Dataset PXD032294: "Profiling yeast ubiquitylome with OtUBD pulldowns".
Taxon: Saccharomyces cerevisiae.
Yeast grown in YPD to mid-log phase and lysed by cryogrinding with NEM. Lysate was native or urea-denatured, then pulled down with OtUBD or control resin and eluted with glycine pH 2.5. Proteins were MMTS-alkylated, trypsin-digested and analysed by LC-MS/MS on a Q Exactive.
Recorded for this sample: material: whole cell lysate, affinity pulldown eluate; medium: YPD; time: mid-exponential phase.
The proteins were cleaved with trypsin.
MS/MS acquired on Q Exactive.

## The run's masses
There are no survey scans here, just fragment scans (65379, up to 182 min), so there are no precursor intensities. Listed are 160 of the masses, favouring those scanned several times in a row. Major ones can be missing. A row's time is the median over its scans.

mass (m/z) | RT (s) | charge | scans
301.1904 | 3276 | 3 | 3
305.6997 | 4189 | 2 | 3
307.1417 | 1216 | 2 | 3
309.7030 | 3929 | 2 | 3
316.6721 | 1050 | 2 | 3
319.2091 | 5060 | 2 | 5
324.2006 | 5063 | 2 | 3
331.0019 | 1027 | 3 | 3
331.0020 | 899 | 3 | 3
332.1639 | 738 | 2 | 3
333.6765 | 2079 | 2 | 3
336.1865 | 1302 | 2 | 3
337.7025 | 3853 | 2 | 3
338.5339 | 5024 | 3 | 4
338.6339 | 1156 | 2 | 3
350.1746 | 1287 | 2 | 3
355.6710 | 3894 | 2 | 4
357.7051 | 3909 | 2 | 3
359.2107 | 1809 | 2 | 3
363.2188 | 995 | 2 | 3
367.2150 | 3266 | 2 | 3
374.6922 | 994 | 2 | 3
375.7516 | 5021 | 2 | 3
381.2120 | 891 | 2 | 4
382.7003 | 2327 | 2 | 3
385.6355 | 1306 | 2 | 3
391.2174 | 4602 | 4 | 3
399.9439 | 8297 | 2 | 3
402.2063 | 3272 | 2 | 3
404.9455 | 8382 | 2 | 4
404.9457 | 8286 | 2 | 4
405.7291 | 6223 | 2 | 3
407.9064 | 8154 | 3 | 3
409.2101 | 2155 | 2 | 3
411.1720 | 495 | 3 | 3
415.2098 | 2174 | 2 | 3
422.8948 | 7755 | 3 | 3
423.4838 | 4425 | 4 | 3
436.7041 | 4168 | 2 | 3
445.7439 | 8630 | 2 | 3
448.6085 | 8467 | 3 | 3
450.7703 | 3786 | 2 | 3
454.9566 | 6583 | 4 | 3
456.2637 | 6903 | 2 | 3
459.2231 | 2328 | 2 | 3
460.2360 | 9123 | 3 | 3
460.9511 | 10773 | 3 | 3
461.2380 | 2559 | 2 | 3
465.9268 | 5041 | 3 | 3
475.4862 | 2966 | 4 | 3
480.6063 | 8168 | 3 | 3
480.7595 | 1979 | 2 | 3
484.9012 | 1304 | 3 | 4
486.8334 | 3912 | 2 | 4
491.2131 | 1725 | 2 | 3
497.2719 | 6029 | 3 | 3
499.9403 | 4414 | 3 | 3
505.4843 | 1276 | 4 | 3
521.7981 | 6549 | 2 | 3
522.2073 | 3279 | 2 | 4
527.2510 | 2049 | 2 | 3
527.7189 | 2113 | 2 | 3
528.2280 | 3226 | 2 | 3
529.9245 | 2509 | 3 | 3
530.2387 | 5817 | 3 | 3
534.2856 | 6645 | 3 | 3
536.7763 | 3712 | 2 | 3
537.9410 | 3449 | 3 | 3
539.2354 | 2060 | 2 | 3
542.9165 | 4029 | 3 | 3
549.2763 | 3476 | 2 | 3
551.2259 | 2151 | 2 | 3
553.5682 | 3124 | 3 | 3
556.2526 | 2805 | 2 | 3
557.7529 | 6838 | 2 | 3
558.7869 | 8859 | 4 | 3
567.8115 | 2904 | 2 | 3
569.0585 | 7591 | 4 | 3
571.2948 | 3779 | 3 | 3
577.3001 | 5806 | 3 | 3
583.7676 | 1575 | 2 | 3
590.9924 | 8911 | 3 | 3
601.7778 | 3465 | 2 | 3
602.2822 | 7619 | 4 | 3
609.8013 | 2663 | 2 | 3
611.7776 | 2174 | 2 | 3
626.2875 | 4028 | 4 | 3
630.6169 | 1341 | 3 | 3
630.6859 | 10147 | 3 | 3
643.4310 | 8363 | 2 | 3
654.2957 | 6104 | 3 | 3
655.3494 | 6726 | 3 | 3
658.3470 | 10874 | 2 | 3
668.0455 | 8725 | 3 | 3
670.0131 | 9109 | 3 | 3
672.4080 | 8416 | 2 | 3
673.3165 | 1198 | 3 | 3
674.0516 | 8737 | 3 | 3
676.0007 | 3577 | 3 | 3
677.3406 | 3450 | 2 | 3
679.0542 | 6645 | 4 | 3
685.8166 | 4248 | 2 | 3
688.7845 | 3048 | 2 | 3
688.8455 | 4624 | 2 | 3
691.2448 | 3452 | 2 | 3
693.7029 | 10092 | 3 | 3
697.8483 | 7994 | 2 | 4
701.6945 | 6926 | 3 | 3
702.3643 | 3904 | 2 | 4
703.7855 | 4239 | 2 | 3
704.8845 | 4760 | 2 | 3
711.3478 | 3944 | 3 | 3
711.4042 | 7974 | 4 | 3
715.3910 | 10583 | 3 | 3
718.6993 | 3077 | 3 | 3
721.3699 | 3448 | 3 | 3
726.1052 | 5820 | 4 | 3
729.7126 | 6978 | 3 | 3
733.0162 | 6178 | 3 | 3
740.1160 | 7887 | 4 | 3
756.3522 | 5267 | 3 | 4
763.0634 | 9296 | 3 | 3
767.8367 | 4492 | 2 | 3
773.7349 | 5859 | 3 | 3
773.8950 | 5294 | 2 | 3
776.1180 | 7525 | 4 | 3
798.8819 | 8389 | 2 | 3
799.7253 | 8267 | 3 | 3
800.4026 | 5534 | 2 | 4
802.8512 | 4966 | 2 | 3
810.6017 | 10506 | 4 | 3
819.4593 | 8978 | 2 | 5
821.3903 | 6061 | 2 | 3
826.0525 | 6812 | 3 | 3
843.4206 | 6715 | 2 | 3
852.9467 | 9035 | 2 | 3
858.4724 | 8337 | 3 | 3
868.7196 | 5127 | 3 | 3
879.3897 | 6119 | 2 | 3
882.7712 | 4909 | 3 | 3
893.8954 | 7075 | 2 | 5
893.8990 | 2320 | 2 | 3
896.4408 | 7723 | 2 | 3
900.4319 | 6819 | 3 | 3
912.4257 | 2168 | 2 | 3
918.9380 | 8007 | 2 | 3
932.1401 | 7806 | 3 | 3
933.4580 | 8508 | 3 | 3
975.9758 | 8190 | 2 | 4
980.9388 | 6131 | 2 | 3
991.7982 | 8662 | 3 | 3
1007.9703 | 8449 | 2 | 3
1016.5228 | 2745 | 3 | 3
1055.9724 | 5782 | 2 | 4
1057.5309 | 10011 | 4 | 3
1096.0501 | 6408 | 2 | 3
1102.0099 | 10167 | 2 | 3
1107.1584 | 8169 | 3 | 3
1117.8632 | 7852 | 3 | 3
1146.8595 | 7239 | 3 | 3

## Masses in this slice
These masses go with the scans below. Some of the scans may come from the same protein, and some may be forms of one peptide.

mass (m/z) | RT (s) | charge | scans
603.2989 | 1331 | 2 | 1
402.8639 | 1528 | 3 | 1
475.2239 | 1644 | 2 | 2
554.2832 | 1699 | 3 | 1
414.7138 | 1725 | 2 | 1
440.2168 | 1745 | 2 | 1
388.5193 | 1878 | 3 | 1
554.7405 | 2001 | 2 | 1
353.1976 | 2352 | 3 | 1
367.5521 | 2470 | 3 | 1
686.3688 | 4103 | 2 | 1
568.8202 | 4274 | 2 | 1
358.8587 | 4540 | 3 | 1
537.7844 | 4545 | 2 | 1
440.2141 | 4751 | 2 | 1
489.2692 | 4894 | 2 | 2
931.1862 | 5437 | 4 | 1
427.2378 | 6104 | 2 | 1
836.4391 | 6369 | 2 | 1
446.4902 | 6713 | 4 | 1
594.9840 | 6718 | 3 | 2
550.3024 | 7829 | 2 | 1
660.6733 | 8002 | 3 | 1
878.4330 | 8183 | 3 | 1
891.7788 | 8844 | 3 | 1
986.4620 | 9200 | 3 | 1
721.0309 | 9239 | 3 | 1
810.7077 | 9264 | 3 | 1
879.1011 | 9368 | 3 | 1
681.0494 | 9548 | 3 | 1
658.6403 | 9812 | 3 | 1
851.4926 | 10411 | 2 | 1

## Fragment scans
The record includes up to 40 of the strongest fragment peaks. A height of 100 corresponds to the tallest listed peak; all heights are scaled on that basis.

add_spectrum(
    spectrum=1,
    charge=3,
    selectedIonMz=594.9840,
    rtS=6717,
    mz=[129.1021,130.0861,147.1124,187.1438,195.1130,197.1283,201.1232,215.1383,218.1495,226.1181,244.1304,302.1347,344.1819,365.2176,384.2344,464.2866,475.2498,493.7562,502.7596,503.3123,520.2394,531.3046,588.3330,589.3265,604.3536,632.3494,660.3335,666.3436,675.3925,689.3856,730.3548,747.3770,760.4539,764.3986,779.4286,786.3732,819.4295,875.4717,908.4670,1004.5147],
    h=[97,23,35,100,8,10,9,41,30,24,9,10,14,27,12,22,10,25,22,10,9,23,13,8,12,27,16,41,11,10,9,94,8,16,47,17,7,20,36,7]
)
Assignments: 147.11 = y1 +K, 218.15 = y2 +A, 365.22 = y3 +F, 464.29 = y4 +V, 666.34 = y6 +SD, 779.43 = y7 +I, 908.47 = y8 +E, 384.23 = b4, 531.30 = b5 +F, 632.35 = b6 +T, 747.38 = b7 +D, 875.47 = b8 +K, 1004.51 = b9 +E, 502.76 = b9++, 660.33 = b12++ +ISD, 129.10 = y1-H2O, 130.09 = y1-NH3, 201.12 = y2-NH3, 730.35 = b7-NH3, 493.76 = b9-H2O++, 604.35 = a6, 244.13 = int DK, 302.13 = int SDV
Best candidate: RLGGFTDKEISDVFAK [0.99]
From: 6-phosphogluconate dehydrogenase, decarboxylating 1 (GND1, P38720)

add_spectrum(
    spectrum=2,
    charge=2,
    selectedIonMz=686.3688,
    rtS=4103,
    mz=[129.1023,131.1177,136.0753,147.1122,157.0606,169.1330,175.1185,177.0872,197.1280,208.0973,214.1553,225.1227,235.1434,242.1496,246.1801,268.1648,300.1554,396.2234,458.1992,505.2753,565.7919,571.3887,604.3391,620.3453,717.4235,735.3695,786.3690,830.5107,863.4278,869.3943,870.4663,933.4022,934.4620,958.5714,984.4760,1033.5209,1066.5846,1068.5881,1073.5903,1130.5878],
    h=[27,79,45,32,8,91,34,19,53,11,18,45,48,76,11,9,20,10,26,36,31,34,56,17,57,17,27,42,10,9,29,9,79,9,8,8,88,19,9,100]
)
Assignments: 147.11 = y1 +K, 246.18 = y2 +V, 620.35 = y5 +M[+15.9949]NL, 735.37 = y6 +D, 863.43 = y7 +Q, 934.46 = y8 +A, 1033.52 = y9 +V, 1130.59 = y10 +P, 565.79 = y10++, 242.15 = b2 +IQ, 129.10 = y1-H2O, 870.47 = y8-CH4SO, 1066.58 = y10-CH4SO, 225.12 = b2-NH3, 214.16 = a2, 268.16 = int PVA, 396.22 = int QPVA
Best candidate: IQPVAQDM[+15.9949]NLVK [0.99]
From: Choline kinase (CKI1, P20485)

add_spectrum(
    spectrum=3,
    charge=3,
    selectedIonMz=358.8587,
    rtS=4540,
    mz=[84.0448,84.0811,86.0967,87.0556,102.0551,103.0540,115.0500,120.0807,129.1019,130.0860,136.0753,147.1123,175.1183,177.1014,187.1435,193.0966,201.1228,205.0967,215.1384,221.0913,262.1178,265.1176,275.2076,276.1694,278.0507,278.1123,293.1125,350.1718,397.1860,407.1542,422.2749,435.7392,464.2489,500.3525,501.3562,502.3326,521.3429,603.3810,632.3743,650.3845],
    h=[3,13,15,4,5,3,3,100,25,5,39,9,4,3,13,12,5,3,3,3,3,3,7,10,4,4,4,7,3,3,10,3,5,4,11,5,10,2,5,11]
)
Assignments: 147.11 = y1 +K, 275.21 = y2 +K, 422.27 = y3 +F, 521.34 = y4 +V, 650.38 = y5 +E, 435.74 = y7++ +GY, 464.25 = y8++ +G, 205.10 = b2 +FG, 262.12 = b3 +G, 129.10 = y1-H2O, 130.09 = y1-NH3, 632.37 = y5-H2O, 177.10 = a2, 87.06 = int GG-CO, 115.05 = int GG, 193.10 = int GY-CO, 221.09 = int GY, 265.12 = int YE-CO, 276.17 = int FK, 278.11 = int GGY, 293.11 = int YE, 407.15 = int GGYE, 84.04 = immonium E-H2O, 84.08 = immonium K-NH3, 102.06 = immonium E, 120.08 = immonium F, 136.08 = immonium Y
Best candidate: FGGYEVFKK [0.99]
From: Mitochondrial phosphate carrier protein (MIR1, P23641)

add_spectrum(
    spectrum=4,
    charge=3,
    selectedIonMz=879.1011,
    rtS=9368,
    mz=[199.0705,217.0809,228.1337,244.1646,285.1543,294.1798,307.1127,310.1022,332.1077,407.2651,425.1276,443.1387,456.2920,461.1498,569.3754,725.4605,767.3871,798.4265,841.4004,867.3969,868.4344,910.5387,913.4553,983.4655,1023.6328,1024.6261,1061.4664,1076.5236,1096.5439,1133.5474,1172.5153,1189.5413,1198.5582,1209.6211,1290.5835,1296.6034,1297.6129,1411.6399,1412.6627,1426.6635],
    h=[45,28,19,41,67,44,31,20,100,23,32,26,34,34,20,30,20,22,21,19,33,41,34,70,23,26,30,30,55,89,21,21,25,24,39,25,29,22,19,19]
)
Assignments: 244.16 = y2 +PK, 767.39 = y7, 868.43 = y8 +T, 983.47 = y9 +D, 1096.54 = y10 +L, 1209.62 = y11 +I, 867.40 = b7, 1198.56 = b10 +PSF, 1297.61 = b11 +V, 1426.66 = b12 +E
Best candidate: AYKNEFNPSFVEILDTSTTSFPK [0.90]
From: Proteasome activator BLM10 (BLM10, P43583)

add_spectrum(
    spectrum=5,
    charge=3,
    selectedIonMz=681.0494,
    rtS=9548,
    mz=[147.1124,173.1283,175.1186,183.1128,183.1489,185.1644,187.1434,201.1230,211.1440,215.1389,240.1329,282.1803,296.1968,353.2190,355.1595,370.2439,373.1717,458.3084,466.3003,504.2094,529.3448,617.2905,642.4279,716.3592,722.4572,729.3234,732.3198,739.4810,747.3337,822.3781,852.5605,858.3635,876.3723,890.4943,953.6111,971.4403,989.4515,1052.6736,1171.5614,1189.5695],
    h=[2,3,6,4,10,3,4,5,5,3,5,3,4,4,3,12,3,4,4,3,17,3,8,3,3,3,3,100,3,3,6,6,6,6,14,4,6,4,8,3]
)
Assignments: 175.12 = y1 +R, 458.31 = y4 +ALV, 529.34 = y5 +A, 642.43 = y6 +L, 739.48 = y7 +P, 370.24 = y7++, 852.56 = y8 +I, 953.61 = y9 +T, 1052.67 = y10 +V, 373.17 = b3 +EKD, 747.33 = b6 +PNY, 876.37 = b7 +E, 989.45 = b8 +L, 1189.57 = b10 +VT, 722.46 = y7-NH3, 240.13 = b2-H2O, 355.16 = b3-H2O, 729.32 = b6-H2O, 858.36 = b7-H2O, 971.44 = b8-H2O, 1171.56 = b10-H2O, 173.13 = int VT-CO, 183.11 = int VT-H2O, 183.15 = int IP-CO, 187.14 = int TI-CO, 201.12 = int VT, 211.14 = int IP, 215.14 = int TI, 282.18 = int PLA, 353.22 = int PLAA, 466.30 = int PLAAL, 504.21 = int PNYE, 617.29 = int PNYEL, 716.36 = int PNYELV
Best candidate: EKDPNYELVTIPLAALVR [0.99]
From: Proteasome activator BLM10 (BLM10, P43583)

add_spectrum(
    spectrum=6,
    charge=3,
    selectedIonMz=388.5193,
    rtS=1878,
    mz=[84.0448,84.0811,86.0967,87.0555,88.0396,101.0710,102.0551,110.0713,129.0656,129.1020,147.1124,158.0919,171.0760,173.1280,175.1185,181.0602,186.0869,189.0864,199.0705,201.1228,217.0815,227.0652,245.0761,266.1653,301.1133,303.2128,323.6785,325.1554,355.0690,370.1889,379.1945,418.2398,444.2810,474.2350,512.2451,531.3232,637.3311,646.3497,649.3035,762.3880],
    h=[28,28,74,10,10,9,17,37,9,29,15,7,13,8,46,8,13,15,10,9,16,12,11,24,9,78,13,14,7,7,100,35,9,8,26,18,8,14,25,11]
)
Assignments: 175.12 = y1 +R, 512.25 = y4 +SYS, 649.30 = y5 +H, 325.16 = y5++, 762.39 = y6 +I, 474.24 = y8++ +GQ, 217.08 = b2 +TD, 158.09 = y1-NH3, 199.07 = b2-H2O, 189.09 = a2, 301.11 = int DGQ, 84.04 = immonium Q-NH3, 86.10 = immonium L/I, 88.04 = immonium D, 101.07 = immonium Q, 110.07 = immonium H
Best candidate: TDGQIHSYSR [0.99]
From: Proteasome activator BLM10 (BLM10, P43583)

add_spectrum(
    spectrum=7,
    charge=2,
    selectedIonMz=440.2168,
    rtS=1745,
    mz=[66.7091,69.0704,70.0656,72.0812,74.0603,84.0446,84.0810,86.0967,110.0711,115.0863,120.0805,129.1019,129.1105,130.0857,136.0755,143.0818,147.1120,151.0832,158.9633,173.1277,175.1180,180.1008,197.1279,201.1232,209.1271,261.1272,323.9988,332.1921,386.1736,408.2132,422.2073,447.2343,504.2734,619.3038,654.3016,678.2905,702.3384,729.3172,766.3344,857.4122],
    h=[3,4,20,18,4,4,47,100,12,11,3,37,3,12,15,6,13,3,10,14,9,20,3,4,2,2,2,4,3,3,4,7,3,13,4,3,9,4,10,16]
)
Assignments: 147.11 = y1 +K, 332.19 = y3 +GQ, 504.27 = y5 +TA, 619.30 = y6 +D, 766.33 = y7 +M[+15.9949], 261.13 = b2 +IM[+15.9949], 129.10 = y1-H2O, 130.09 = y1-NH3, 702.34 = y7-CH4SO, 197.13 = b2-CH4SO, 408.21 = precursor-CH4SO++, 74.06 = immonium T, 84.04 = immonium Q-NH3, 84.08 = immonium K-NH3, 86.10 = immonium L/I
Best candidate: IM[+15.9949]DTAGQK [0.99]
From: 6-phosphogluconate dehydrogenase, decarboxylating 1 (GND1, P38720) (or a close relative)

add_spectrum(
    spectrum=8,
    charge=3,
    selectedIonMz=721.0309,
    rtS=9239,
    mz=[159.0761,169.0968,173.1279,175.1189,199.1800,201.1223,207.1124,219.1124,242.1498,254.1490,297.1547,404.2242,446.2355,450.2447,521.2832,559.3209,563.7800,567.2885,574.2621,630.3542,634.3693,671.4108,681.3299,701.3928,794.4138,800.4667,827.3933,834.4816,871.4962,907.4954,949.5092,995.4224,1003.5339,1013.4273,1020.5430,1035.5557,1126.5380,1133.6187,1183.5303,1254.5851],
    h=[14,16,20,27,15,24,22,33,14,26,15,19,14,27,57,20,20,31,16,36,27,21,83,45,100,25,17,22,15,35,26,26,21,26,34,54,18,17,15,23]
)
Assignments: 175.12 = y1 +R, 404.22 = y3 +TQ, 567.29 = y4 +Y, 681.33 = y5 +N, 794.41 = y6 +L, 907.50 = y7 +I, 1035.56 = y9 +GA, 1013.43 = b8, 1183.53 = b10 +IG, 1254.59 = b11 +A, 995.42 = b8-H2O, 173.13 = int SI-CO, 201.12 = int SI, 242.15 = int IGA
Best candidate: FTHYTFESIGAILNYTQR [0.99]
From: Importin alpha re-exporter (CSE1, P33307)

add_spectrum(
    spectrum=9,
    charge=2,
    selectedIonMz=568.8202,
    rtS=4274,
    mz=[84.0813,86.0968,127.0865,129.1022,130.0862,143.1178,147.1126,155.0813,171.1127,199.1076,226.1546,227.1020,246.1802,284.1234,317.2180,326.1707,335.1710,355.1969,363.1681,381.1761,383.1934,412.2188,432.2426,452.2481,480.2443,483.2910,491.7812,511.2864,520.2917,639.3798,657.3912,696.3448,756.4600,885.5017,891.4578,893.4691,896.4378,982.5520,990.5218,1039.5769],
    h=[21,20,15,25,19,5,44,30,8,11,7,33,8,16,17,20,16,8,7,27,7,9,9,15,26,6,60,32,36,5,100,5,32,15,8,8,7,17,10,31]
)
Assignments: 147.11 = y1 +K, 246.18 = y2 +V, 317.22 = y3 +A, 432.24 = y4 +D, 657.39 = y6 +PK, 756.46 = y7 +V, 885.50 = y8 +E, 982.55 = y9 +P, 491.78 = y9++, 1039.58 = y10 +G, 520.29 = y10++, 155.08 = b2 +PG, 381.18 = b4 +PE, 480.24 = b5 +V, 891.46 = b9, 990.52 = b10 +V, 129.10 = y1-H2O, 130.09 = y1-NH3, 639.38 = y6-H2O, 511.29 = y10-H2O++, 363.17 = b4-H2O, 127.09 = a2, 452.25 = a5, 143.12 = int AV-CO, 171.11 = int AV, 199.11 = int PE-CO, 226.15 = int PK, 227.10 = int PE, 284.12 = int GPE, 326.17 = int PEV, 383.19 = int GPEV, 412.22 = int PKDA, 84.08 = immonium K-NH3
Best candidate: PGPEVPKDAVK [0.99]
From: 6-phosphogluconate dehydrogenase, decarboxylating 1 (GND1, P38720)

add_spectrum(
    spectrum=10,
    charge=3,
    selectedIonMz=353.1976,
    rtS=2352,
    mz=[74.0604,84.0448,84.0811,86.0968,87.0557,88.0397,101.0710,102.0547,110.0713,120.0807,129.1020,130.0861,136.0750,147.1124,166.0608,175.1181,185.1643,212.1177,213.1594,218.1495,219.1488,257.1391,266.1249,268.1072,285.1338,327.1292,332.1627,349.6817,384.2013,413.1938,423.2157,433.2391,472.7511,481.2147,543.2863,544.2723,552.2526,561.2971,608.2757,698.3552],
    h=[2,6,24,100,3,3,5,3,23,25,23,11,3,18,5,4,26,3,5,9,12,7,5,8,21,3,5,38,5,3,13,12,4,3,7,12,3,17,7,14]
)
Assignments: 147.11 = y1 +K, 74.06 = y1++, 218.15 = y2 +A, 433.24 = y4 +SQ, 561.30 = y5 +Q, 698.36 = y6 +H, 349.68 = y6++, 423.22 = y7++ +F, 472.75 = y8++ +V, 213.16 = b2 +LV, 129.10 = y1-H2O, 130.09 = y1-NH3, 543.29 = y5-H2O, 544.27 = y5-NH3, 185.16 = a2, 257.14 = int FH-CO, 266.12 = int HQ, 285.13 = int FH, 384.20 = int VFH, 413.19 = int FHQ, 481.21 = int HQSQ, 84.04 = immonium Q-NH3, 84.08 = immonium K-NH3, 86.10 = immonium L/I, 101.07 = immonium Q, 110.07 = immonium H, 120.08 = immonium F
Best candidate: LVFHQSQAK [0.99]
From: Low affinity vacuolar monovalent cation/H(+) antiporter (VNX1, P42839)

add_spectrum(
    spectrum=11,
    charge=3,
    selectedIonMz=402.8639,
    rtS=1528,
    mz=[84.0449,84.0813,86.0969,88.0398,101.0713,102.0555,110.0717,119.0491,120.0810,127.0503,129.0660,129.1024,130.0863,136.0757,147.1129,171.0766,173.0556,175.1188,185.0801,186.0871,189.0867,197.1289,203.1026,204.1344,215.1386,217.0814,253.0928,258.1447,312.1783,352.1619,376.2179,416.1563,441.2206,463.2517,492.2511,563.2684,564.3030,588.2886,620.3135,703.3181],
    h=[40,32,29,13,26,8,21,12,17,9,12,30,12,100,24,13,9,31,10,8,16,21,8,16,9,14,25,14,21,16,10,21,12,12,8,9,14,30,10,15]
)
Assignments: 147.11 = y1 +K, 376.22 = y3 +TQ, 463.25 = y4 +S, 564.30 = y5 +T, 416.16 = b3 +YN[+0.9840]H, 129.10 = y1-H2O, 130.09 = y1-NH3, 258.14 = y2-NH3, 352.16 = int N[+0.9840]HV, 84.04 = immonium Q-NH3, 84.08 = immonium K-NH3, 101.07 = immonium Q, 110.07 = immonium H, 136.08 = immonium Y
Best candidate: YN[+0.9840]HVQTSTQK [0.95]
From: Protein MRH1 (MRH1, Q12117) (or a close relative)

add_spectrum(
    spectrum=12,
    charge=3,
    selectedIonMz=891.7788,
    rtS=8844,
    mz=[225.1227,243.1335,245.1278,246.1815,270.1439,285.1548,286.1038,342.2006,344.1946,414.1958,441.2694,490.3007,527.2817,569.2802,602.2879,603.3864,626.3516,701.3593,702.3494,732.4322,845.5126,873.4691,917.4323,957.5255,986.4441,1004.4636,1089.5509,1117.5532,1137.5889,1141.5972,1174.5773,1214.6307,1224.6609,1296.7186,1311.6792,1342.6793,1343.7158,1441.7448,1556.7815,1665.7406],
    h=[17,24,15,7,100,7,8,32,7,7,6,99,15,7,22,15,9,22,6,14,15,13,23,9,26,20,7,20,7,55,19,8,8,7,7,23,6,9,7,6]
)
Assignments: 246.18 = y2 +VK, 490.30 = y4 +PF, 603.39 = y5 +I, 732.43 = y6 +E, 845.51 = y7 +I, 1224.66 = y10 +SEY, 1311.68 = y11 +S, 1556.78 = y14 +GST, 602.29 = b6, 701.36 = b7 +V, 917.43 = b9 +TD, 1004.46 = b10 +S, 1117.55 = b11 +L, 1174.58 = b12 +G, 1665.74 = b17, 986.44 = b10-H2O, 1089.55 = a11, 225.12 = int IE-H2O, 243.13 = int IE, 245.13 = int PF, 344.19 = int PFV
Best candidate: RASATDVTDSLGSTSSEYIEIPFVK [0.99]
From: Choline kinase (CKI1, P20485)

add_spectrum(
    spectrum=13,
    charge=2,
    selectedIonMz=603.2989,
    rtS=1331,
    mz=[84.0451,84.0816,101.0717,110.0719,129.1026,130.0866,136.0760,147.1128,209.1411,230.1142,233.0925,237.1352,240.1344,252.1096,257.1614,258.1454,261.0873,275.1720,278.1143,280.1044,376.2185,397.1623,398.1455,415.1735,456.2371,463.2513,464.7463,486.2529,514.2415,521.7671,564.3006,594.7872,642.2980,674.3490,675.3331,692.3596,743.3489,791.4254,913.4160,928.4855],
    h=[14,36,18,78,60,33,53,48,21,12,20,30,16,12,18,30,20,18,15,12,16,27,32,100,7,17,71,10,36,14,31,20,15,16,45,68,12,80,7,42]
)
Relative to scan 11, this peptide measures about 0.99 Da lighter. Recurring here: that scan's y1, y3, y4 and y5. Shifted by that mass: that scan's b3 to 415.17.
Assignments: 147.11 = y1 +K, 275.17 = y2 +Q, 376.22 = y3 +T, 463.25 = y4 +S, 564.30 = y5 +T, 692.36 = y6 +Q, 791.43 = y7 +V, 928.49 = y8 +H, 464.75 = y8++, 521.77 = y9++ +N, 278.11 = b2 +YN, 415.17 = b3 +H, 514.24 = b4 +V, 642.30 = b5 +Q, 743.35 = b6 +T, 129.10 = y1-H2O, 130.09 = y1-NH3, 257.16 = y2-H2O, 258.15 = y2-NH3, 674.35 = y6-H2O, 675.33 = y6-NH3, 456.24 = y8-NH3++, 261.09 = b2-NH3, 397.16 = b3-H2O, 398.15 = b3-NH3, 913.42 = b8-H2O, 594.79 = precursor-NH3++, 209.14 = int HV-CO, 230.11 = int QT, 237.14 = int HV, 252.11 = int NH, 84.05 = immonium Q-NH3, 84.08 = immonium K-NH3, 101.07 = immonium Q, 110.07 = immonium H, 136.08 = immonium Y
Best candidate: YNHVQTSTQK [0.99]
From: Protein MRH1 (MRH1, Q12117) (or a close relative)

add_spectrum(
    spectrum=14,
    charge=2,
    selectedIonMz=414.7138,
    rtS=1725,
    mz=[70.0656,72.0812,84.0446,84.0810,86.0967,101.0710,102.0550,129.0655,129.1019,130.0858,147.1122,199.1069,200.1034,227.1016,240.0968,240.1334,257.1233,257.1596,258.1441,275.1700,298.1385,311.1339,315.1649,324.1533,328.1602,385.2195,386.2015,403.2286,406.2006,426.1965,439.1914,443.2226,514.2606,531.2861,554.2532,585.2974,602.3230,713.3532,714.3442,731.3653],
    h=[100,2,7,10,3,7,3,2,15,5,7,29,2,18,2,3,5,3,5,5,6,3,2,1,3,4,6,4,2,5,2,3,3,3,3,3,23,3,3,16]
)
Assignments: 147.11 = y1 +K, 275.17 = y2 +Q, 403.23 = y3 +Q, 531.29 = y4 +Q, 298.14 = b3 +[-17.0265]-QSV, 426.20 = b4 +Q, 554.25 = b5 +Q, 129.10 = y1-H2O, 130.09 = y1-NH3, 257.16 = y2-H2O, 258.14 = y2-NH3, 385.22 = y3-H2O, 386.20 = y3-NH3, 514.26 = y4-NH3, 84.04 = a1, 406.20 = precursor-NH3++, 72.08 = immonium V, 84.08 = immonium K-NH3, 101.07 = immonium Q
Best candidate: [-17.0265]-QSVQQQK [0.99]
From: Transposon Ty4-J Gag polyprotein (TY4A-J, P47023) (or a close relative)

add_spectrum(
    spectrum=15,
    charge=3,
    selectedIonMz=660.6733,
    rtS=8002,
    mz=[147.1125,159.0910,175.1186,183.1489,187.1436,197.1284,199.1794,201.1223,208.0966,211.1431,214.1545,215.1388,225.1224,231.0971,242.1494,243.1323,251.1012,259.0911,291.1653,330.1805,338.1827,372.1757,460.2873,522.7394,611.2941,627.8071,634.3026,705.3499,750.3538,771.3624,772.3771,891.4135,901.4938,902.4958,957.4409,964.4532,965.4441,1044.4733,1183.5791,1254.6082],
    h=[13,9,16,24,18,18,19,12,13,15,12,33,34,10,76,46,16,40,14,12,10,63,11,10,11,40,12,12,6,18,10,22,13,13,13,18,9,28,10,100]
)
Assignments: 147.11 = y1 +K, 291.17 = y3 +GS, 634.30 = y6 +EVD, 771.36 = y7 +H, 957.44 = y8 +W, 1044.47 = y9 +S, 522.74 = y9++, 1254.61 = y11 +PI, 627.81 = y11++, 242.15 = b2 +IQ, 225.12 = b2-NH3, 214.15 = a2, 183.15 = int IP-CO, 201.12 = int IS, 211.14 = int IP, 215.14 = int IE-CO, 231.10 = int EE-CO, 243.13 = int IE, 259.09 = int EE, 372.18 = int IEE, 750.35 = int PISWHE, 159.09 = immonium W
Best candidate: IQIEEIPISWHEVDGSK [0.99]
From: Dolichyl-phosphate beta-glucosyltransferase (ALG5, P40350)

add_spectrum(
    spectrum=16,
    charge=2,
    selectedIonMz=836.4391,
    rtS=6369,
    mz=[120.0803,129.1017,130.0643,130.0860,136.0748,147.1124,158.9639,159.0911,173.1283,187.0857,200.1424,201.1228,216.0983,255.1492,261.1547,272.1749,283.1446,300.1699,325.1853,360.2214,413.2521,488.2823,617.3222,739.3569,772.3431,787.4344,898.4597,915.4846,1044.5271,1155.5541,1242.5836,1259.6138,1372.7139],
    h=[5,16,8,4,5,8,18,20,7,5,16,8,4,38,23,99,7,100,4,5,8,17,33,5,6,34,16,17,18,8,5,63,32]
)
Assignments: 147.11 = y1 +K, 261.15 = y2 +N, 360.22 = y3 +V, 488.28 = y4 +Q, 617.32 = y5 +E, 787.43 = y7 +GI, 915.48 = y8 +Q, 1044.53 = y9 +E, 1259.61 = y11 +SQ, 1372.71 = y12 +I, 300.17 = b2 +WL, 413.25 = b3 +I, 129.10 = y1-H2O, 130.09 = y1-NH3, 898.46 = y8-NH3, 1155.55 = y10-NH3, 1242.58 = y11-NH3, 272.17 = a2, 173.13 = int IS-CO, 201.12 = int IS, 216.10 = int SQ, 159.09 = immonium W
Best candidate: WLISQEQGIEQVNK [0.99]
From: Choline kinase (CKI1, P20485)

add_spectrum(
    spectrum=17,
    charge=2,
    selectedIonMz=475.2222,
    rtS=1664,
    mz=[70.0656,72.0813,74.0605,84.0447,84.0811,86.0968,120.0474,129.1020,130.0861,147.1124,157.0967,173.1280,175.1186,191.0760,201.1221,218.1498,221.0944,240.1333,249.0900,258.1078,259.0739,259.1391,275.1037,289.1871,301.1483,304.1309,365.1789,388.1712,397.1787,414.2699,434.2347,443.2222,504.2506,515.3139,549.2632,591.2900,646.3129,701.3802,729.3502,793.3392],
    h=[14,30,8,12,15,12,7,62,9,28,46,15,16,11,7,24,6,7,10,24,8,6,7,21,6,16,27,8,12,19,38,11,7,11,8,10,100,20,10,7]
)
Assignments: 175.12 = y1 +R, 434.23 = y4 +GTT, 549.26 = y5 +D, 646.31 = y6 +P, 397.18 = y7++ +M[+15.9949], 157.10 = b2 +GV, 304.13 = b3 +M[+15.9949], 259.14 = y2-NH3, 729.35 = y7-CH4SO, 365.18 = y7-CH4SO++, 388.17 = y7-H2O++, 240.13 = b3-CH4SO, 129.10 = a2, 443.22 = precursor-CH4SO++, 70.07 = immonium P, 72.08 = immonium V, 74.06 = immonium T
Best candidate: GVM[+15.9949]PDGTTR [0.99]
From: S-(hydroxymethyl)glutathione dehydrogenase (SFA1, P32771)

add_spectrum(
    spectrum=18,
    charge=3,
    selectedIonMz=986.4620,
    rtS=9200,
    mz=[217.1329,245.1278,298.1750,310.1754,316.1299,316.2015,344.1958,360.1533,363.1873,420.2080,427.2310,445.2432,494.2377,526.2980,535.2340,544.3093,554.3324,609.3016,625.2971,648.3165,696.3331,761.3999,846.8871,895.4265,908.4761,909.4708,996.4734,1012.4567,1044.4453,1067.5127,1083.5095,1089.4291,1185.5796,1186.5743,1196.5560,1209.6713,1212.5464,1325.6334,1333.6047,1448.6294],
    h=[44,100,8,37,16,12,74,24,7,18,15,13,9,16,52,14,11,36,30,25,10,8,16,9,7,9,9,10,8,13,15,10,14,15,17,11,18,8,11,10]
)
Assignments: no assignments
Best candidate: no reliable match

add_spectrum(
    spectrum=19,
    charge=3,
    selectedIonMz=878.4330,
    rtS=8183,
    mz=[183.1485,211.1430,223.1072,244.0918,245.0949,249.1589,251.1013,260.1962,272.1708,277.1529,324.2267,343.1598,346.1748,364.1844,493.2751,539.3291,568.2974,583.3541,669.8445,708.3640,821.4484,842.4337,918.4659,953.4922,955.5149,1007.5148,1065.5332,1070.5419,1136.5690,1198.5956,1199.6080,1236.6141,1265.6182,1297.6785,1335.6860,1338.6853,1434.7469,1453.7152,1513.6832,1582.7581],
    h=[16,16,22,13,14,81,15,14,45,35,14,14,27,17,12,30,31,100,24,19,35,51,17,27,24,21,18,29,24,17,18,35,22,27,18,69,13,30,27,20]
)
Assignments: 260.20 = y2 +IK, 1338.69 = y12, 669.84 = y12++, 1453.72 = y13 +D, 1582.76 = y14 +E, 953.49 = y17++ +PLL, 277.15 = b2 +YL, 364.18 = b3 +S, 346.17 = b3-H2O, 249.16 = a2, 324.23 = int PLL, 568.30 = int PLLED
Best candidate: YLSYSNPLLEDPDETEHASVLIK [0.90]
From: Importin alpha re-exporter (CSE1, P33307)

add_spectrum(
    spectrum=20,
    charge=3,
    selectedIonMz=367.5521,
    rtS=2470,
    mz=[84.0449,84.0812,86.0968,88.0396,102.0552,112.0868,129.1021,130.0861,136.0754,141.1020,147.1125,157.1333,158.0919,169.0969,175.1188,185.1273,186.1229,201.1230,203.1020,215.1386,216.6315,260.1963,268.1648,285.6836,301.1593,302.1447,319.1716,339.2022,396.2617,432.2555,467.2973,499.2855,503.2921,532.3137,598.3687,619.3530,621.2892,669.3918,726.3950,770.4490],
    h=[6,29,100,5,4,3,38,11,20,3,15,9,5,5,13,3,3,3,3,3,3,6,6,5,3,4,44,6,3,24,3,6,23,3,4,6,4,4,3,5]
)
Assignments: 175.12 = y1 +R, 319.17 = y3 +GS, 432.26 = y4 +I, 216.63 = y4++, 503.29 = y5 +A, 770.45 = y8 +PAV, 203.10 = b2 +TT, 499.29 = b5 +KPA, 669.39 = b7 +VA, 158.09 = y1-NH3, 301.16 = y3-H2O, 302.14 = y3-NH3, 141.10 = int PA-CO, 157.13 = int AI-CO, 169.10 = int PA, 185.13 = int AI, 268.16 = int PAV, 339.20 = int PAVA, 396.26 = int KPAV, 84.08 = immonium K-NH3, 86.10 = immonium L/I, 112.09 = immonium R-NH3
Best candidate: TTKPAVAIGSR [0.99]
From: Dolichyl-phosphate beta-glucosyltransferase (ALG5, P40350)

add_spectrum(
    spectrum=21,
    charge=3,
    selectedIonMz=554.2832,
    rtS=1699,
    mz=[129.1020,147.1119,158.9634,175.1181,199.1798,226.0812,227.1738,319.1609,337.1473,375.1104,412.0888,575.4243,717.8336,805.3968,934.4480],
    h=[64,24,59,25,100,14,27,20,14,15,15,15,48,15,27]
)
Assignments: 147.11 = y1 +K, 319.16 = y3 +GD, 805.40 = y7, 934.45 = y8 +E, 717.83 = y12++, 227.17 = b2 +LI, 129.10 = y1-H2O, 199.18 = a2
Best candidate: LIEENKETQKEGDK [0.90]
From: Ubiquitin carboxyl-terminal hydrolase 12 (UBP12, P39538)

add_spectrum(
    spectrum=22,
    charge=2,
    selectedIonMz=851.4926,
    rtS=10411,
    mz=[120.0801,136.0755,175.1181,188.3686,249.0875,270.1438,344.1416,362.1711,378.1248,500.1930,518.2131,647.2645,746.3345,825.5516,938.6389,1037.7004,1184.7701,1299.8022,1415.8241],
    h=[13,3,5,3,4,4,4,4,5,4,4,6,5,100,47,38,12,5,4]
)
Assignments: 175.12 = y1 +R, 825.55 = y7, 938.64 = y8 +I, 1037.70 = y9 +V, 1184.77 = y10 +F, 1299.80 = y11 +D, 518.21 = b5, 270.14 = b3-H2O, 500.19 = b5-H2O, 647.26 = b6-H2O, 746.33 = b7-H2O, 344.14 = int LDD, 362.17 = int DFV, 378.12 = int DDF, 120.08 = immonium F
Best candidate: SSLDDFVIPLTILLR [0.90]
From: Uncharacterized protein YGR122W (YGR122W, P53272)

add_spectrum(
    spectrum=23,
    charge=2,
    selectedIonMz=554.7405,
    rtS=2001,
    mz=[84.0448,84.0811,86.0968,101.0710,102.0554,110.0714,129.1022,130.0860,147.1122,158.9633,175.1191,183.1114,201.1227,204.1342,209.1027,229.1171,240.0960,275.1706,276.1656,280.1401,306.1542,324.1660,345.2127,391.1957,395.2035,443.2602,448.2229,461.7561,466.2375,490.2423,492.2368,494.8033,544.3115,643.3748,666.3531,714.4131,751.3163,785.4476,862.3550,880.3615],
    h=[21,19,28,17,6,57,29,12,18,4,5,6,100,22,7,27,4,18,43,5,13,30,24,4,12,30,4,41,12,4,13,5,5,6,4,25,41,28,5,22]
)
Assignments: 175.12 = y1 +R, 276.17 = y2 +T, 391.20 = y3 +D, 492.24 = y4 +T, 751.32 = y7 +GSD, 880.36 = y8 +E, 229.12 = b2 +DL, 862.36 = y8-H2O, 201.12 = a2, 84.04 = immonium E-H2O, 86.10 = immonium L/I, 102.06 = immonium E
Best candidate: DLEGSDTDTR [0.99]
From: Importin alpha re-exporter (CSE1, P33307)

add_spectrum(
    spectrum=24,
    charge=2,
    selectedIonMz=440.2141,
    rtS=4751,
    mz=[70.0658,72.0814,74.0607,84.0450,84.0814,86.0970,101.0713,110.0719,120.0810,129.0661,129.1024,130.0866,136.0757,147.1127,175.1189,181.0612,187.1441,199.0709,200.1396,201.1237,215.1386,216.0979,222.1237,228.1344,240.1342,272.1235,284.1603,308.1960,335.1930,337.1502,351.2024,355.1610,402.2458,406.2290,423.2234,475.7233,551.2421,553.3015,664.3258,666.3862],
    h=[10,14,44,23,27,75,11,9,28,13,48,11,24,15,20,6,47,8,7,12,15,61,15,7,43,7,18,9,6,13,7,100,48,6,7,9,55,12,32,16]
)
Assignments: 175.12 = y1 +R, 402.25 = y4 +GAV, 551.24 = y5 +C[+45.9877], 664.33 = y6 +L, 216.10 = b2 +TN, 199.07 = b2-NH3, 74.06 = a1, 228.13 = int GAV, 72.08 = immonium V, 86.10 = immonium L/I
Best candidate: TNLC[+45.9877]GAVR [0.99]
From: S-(hydroxymethyl)glutathione dehydrogenase (SFA1, P32771)
Apparently also in the isolation window: TLIFASTK (2+), giving 147.11 = y1, 215.14 = b2, 335.19 = y3, 406.23 = y4, 553.30 = y5, 666.39 = y6

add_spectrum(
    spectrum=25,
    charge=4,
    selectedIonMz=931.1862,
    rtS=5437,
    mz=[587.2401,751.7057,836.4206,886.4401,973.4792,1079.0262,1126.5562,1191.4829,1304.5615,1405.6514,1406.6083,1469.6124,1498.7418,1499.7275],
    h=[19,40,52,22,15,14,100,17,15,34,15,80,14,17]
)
Assignments: 836.42 = y7, 973.48 = y8 +H, 1498.74 = y13, 886.44 = y16++ +TAT, 1126.56 = y21++, 1469.61 = b14, 1191.48 = b12-H2O, 1304.56 = b13-H2O
Best candidate: EDHPAPATESSSLM[+15.9949]PPANTTATPLNSNHPSYNSIR at M+1 [0.60]
From: Low affinity vacuolar monovalent cation/H(+) antiporter (VNX1, P42839), if the peptide is right

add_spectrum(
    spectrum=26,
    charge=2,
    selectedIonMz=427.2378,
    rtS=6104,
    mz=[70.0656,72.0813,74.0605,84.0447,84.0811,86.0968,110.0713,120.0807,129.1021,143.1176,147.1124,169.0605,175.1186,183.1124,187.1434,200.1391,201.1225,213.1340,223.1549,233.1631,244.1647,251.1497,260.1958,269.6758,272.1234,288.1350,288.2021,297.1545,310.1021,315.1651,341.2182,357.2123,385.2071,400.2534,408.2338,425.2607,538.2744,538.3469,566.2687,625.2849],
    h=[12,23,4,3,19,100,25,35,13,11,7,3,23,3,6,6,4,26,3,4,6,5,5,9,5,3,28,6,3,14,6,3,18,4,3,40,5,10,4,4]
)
Assignments: 175.12 = y1 +R, 288.20 = y2 +I, 425.26 = y3 +H, 538.35 = y4 +L, 269.68 = y4++, 169.06 = b2 +[-17.0265]-QG, 566.27 = b5 +FLH, 408.23 = y3-NH3, 84.04 = a1, 288.14 = a3, 538.27 = a5, 223.15 = int LH-CO, 251.15 = int LH, 86.10 = immonium L/I, 110.07 = immonium H, 120.08 = immonium F
Best candidate: [-17.0265]-QGFLHIR [0.99]
From: Dolichyl-phosphate beta-glucosyltransferase (ALG5, P40350)

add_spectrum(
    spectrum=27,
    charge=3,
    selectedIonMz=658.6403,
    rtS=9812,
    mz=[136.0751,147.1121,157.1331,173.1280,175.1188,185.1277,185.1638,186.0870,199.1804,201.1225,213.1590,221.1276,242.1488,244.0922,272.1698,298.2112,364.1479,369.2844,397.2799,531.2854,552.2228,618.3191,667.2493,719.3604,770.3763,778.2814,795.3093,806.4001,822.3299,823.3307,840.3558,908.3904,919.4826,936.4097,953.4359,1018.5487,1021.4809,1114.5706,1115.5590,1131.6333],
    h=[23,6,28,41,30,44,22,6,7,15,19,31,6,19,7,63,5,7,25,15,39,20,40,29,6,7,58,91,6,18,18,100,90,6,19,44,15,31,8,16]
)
Assignments: 175.12 = y1 +R, 552.22 = y4 +C[+45.9877]VE, 667.25 = y5 +D, 795.31 = y6 +Q, 908.39 = y7 +L, 1021.48 = y8 +I, 364.15 = b3 +TFD, 840.36 = b7, 953.44 = b8 +L, 778.28 = y6-NH3, 822.33 = b7-H2O, 823.33 = b7-NH3, 936.41 = b8-NH3, 221.13 = a2, 136.08 = immonium Y
Best candidate: TFDQYANLILQDC[+45.9877]VER [0.99]
From: LSM1-LSM7 complex subunit LSM1 (LSM1, P47017)

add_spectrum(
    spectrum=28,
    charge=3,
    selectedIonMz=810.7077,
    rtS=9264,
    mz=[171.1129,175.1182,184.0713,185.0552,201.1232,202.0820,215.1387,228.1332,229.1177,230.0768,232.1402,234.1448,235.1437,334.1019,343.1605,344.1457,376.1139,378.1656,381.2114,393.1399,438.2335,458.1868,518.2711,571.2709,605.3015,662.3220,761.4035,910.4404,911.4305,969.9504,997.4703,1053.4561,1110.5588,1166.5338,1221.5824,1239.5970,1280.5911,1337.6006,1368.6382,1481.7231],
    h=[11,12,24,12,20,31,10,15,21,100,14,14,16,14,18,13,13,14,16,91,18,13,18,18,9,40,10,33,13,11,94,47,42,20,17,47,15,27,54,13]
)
Assignments: 234.14 = y2 +SK, 381.21 = y3 +F, 518.27 = y4 +H, 605.30 = y5 +S, 662.32 = y6 +G, 910.44 = y8 +TF, 997.47 = y9 +S, 1110.56 = y10 +I, 1239.60 = y11 +E, 1368.64 = y12 +E, 1481.72 = y13 +L, 969.95 = y17++, 230.08 = b2 +ND, 393.14 = b3 +Y, 1221.58 = y11-H2O, 376.11 = b3-NH3, 202.08 = a2, 201.12 = int IS, 228.13 = int NL, 229.12 = int DL, 343.16 = int LDN, 344.15 = int DLD, 378.17 = int DYV, 458.19 = int DLDN
Best candidate: NDYVDLDNLEEISTFGSHFSK [0.99]
From: Importin alpha re-exporter (CSE1, P33307)

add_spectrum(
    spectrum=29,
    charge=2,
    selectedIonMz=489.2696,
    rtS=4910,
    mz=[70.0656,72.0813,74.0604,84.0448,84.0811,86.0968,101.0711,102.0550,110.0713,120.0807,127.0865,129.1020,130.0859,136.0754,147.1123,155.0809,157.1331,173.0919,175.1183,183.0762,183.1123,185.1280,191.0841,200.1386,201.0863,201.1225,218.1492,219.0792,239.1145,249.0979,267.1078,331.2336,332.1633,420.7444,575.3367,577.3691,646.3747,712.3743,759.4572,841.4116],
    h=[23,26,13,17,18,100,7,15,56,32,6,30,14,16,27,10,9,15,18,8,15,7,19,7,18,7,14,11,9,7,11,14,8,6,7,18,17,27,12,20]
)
Assignments: 147.11 = y1 +K, 575.34 = y5, 646.37 = y6 +A, 759.46 = y7 +L, 219.08 = b2 +M[+15.9949]A, 332.16 = b3 +L, 129.10 = y1-H2O, 130.09 = y1-NH3, 155.08 = b2-CH4SO, 191.08 = a2, 84.08 = immonium K-NH3, 86.10 = immonium L/I
Best candidate: M[+15.9949]ALAIDSIK [0.85]; alternatively EAAEFVLAK [0.10]
The evidence is split between these peptides.
From: Dolichyl-phosphate beta-glucosyltransferase (ALG5, P40350)

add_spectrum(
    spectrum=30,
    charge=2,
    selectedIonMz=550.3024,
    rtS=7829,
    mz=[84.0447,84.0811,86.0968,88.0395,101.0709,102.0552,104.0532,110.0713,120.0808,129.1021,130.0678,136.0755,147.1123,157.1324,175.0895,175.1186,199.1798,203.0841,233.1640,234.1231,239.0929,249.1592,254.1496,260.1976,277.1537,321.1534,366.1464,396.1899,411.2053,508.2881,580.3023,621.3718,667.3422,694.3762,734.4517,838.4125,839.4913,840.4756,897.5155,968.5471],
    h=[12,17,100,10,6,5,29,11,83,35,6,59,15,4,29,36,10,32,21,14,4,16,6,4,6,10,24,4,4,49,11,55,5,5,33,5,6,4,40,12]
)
Assignments: 175.12 = y1 +R, 508.29 = y4 +GIY, 621.37 = y5 +L, 734.45 = y6 +L, 897.52 = y7 +Y, 968.55 = y8 +A, 203.08 = b2 +MA, 366.15 = b3 +Y, 321.15 = y2-NH3, 175.09 = a2, 249.16 = int YL-CO, 277.15 = int YL, 86.10 = immonium L/I, 104.05 = immonium M, 136.08 = immonium Y
Best candidate: MAYLLGIYR [0.99]
From: Dolichyl-phosphate beta-glucosyltransferase (ALG5, P40350)

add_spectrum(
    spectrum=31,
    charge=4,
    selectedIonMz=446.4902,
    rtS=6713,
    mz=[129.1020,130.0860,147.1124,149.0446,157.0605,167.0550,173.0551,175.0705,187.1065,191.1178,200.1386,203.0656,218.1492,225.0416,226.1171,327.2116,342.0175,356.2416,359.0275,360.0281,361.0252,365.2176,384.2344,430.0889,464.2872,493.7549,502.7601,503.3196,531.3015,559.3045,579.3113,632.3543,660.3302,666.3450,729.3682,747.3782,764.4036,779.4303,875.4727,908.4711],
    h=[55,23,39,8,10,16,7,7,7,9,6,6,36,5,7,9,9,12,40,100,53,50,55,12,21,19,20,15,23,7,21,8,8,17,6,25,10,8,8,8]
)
Same neutral mass as scan 1, in a different charge state and at about the same time. Shared peaks include scan 1's b12++, y1, y2, y3, y4, y6, y7 and y8.
Assignments: 147.11 = y1 +K, 218.15 = y2 +A, 365.22 = y3 +F, 464.29 = y4 +V, 579.31 = y5 +D, 666.35 = y6 +S, 779.43 = y7 +I, 908.47 = y8 +E, 327.21 = b3 +RLG, 384.23 = b4 +G, 531.30 = b5 +F, 632.35 = b6 +T, 747.38 = b7 +D, 875.47 = b8 +K, 502.76 = b9++ +E, 559.30 = b10++ +I, 660.33 = b12++ +SD, 129.10 = y1-H2O, 130.09 = y1-NH3, 200.14 = y2-H2O, 729.37 = b7-H2O, 493.75 = b9-H2O++, 356.24 = a4, 175.07 = int SD-CO, 203.07 = int SD
Best candidate: RLGGFTDKEISDVFAK [0.99]
From: 6-phosphogluconate dehydrogenase, decarboxylating 1 (GND1, P38720)

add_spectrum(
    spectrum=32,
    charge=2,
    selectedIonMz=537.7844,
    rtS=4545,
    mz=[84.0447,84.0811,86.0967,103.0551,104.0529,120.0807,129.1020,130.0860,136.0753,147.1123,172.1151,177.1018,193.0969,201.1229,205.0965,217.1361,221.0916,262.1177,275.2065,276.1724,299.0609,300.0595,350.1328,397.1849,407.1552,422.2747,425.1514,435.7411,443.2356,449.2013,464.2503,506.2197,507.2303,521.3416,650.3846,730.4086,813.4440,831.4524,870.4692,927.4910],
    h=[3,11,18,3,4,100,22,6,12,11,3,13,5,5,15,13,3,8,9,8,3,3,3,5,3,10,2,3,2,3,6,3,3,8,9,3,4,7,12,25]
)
The same neutral mass as scan 3, at another charge and at about the same time. Shared peaks include that scan's b3, y1, y2, y3, y4, y5, y7++ and y8++.
Assignments: 147.11 = y1 +K, 275.21 = y2 +K, 422.27 = y3 +F, 521.34 = y4 +V, 650.38 = y5 +E, 813.44 = y6 +Y, 870.47 = y7 +G, 435.74 = y7++, 927.49 = y8 +G, 464.25 = y8++, 205.10 = b2 +FG, 262.12 = b3 +G, 129.10 = y1-H2O, 130.09 = y1-NH3, 177.10 = a2, 193.10 = int GY-CO, 221.09 = int GY, 350.13 = int GYE, 407.16 = int GGYE, 449.20 = int GYEV, 84.04 = immonium E-H2O, 84.08 = immonium K-NH3, 120.08 = immonium F, 136.08 = immonium Y
Best candidate: FGGYEVFKK [0.99]
From: Mitochondrial phosphate carrier protein (MIR1, P23641)

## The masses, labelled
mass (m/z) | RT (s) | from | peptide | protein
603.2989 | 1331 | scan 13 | YNHVQTSTQK | MRH1 (or a close relative)
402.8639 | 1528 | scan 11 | YN[+0.9840]HVQTSTQK | MRH1 (or a close relative)
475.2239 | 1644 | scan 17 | GVM[+15.9949]PDGTTR | SFA1
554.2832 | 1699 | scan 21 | LIEENKETQKEGDK | UBP12
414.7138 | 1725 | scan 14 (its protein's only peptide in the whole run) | [-17.0265]-QSVQQQK | TY4A-J (or a close relative) (rests on one peptide)
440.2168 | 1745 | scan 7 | IM[+15.9949]DTAGQK | GND1 (or a close relative)
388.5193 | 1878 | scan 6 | TDGQIHSYSR | BLM10
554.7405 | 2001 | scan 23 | DLEGSDTDTR | CSE1
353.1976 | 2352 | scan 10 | LVFHQSQAK | VNX1
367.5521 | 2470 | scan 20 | TTKPAVAIGSR | ALG5
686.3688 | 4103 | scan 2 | IQPVAQDM[+15.9949]NLVK | CKI1
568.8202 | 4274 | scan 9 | PGPEVPKDAVK | GND1
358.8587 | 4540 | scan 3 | FGGYEVFKK | MIR1
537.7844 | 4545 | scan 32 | FGGYEVFKK | MIR1
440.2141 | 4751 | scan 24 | TNLC[+45.9877]GAVR | SFA1
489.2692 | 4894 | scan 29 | M[+15.9949]ALAIDSIK | ALG5
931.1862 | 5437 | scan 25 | EDHPAPATESSSLM[+15.9949]PPANTTATPLNSNHPSYNSIR at M+1 (uncertain) | VNX1, if the peptide is right
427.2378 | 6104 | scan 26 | [-17.0265]-QGFLHIR | ALG5
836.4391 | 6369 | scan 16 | WLISQEQGIEQVNK | CKI1
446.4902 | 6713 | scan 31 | RLGGFTDKEISDVFAK | GND1
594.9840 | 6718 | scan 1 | RLGGFTDKEISDVFAK | GND1
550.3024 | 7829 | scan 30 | MAYLLGIYR | ALG5
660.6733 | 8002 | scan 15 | IQIEEIPISWHEVDGSK | ALG5
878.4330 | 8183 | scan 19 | YLSYSNPLLEDPDETEHASVLIK | CSE1
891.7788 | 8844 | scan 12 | RASATDVTDSLGSTSSEYIEIPFVK | CKI1
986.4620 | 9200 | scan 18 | unlabelled | -
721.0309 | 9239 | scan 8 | FTHYTFESIGAILNYTQR | CSE1
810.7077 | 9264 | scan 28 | NDYVDLDNLEEISTFGSHFSK | CSE1
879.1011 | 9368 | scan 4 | AYKNEFNPSFVEILDTSTTSFPK | BLM10
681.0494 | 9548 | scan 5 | EKDPNYELVTIPLAALVR | BLM10
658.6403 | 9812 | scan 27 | TFDQYANLILQDC[+45.9877]VER | LSM1
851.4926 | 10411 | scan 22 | SSLDDFVIPLTILLR | YGR122W

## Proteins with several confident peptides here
- Scans 1, 7, 9 and 31: 3 peptides of 6-phosphogluconate dehydrogenase, decarboxylating 1 (GND1, P38720). These scans cover residues 205-220, 252-259 and 303-313 of its 489 residues. 1 of the peptides could also come from a close relative.
- Scans 2, 12 and 16: 3 peptides of Choline kinase (CKI1, P20485). These scans cover residues 83-107, 141-152 and 309-322 of its 582 residues.
- Scans 4, 5 and 6: 3 peptides of Proteasome activator BLM10 (BLM10, P43583). These scans cover residues 481-490, 813-830 and 1526-1548 of its 2143 residues.
- Scans 8, 19, 23 and 28: 4 peptides of Importin alpha re-exporter (CSE1, P33307). These scans cover residues 239-261, 368-377, 615-632 and 877-897 of its 960 residues.
- Scans 15, 20, 26, 29 and 30: 5 peptides of Dolichyl-phosphate beta-glucosyltransferase (ALG5, P40350). These scans cover residues 156-162, 199-209, 286-311 and 321-329 of its 334 residues.
- Scans 17 and 24: 2 peptides of S-(hydroxymethyl)glutathione dehydrogenase (SFA1, P32771). These scans cover residues 112-119 and 125-133 of its 386 residues.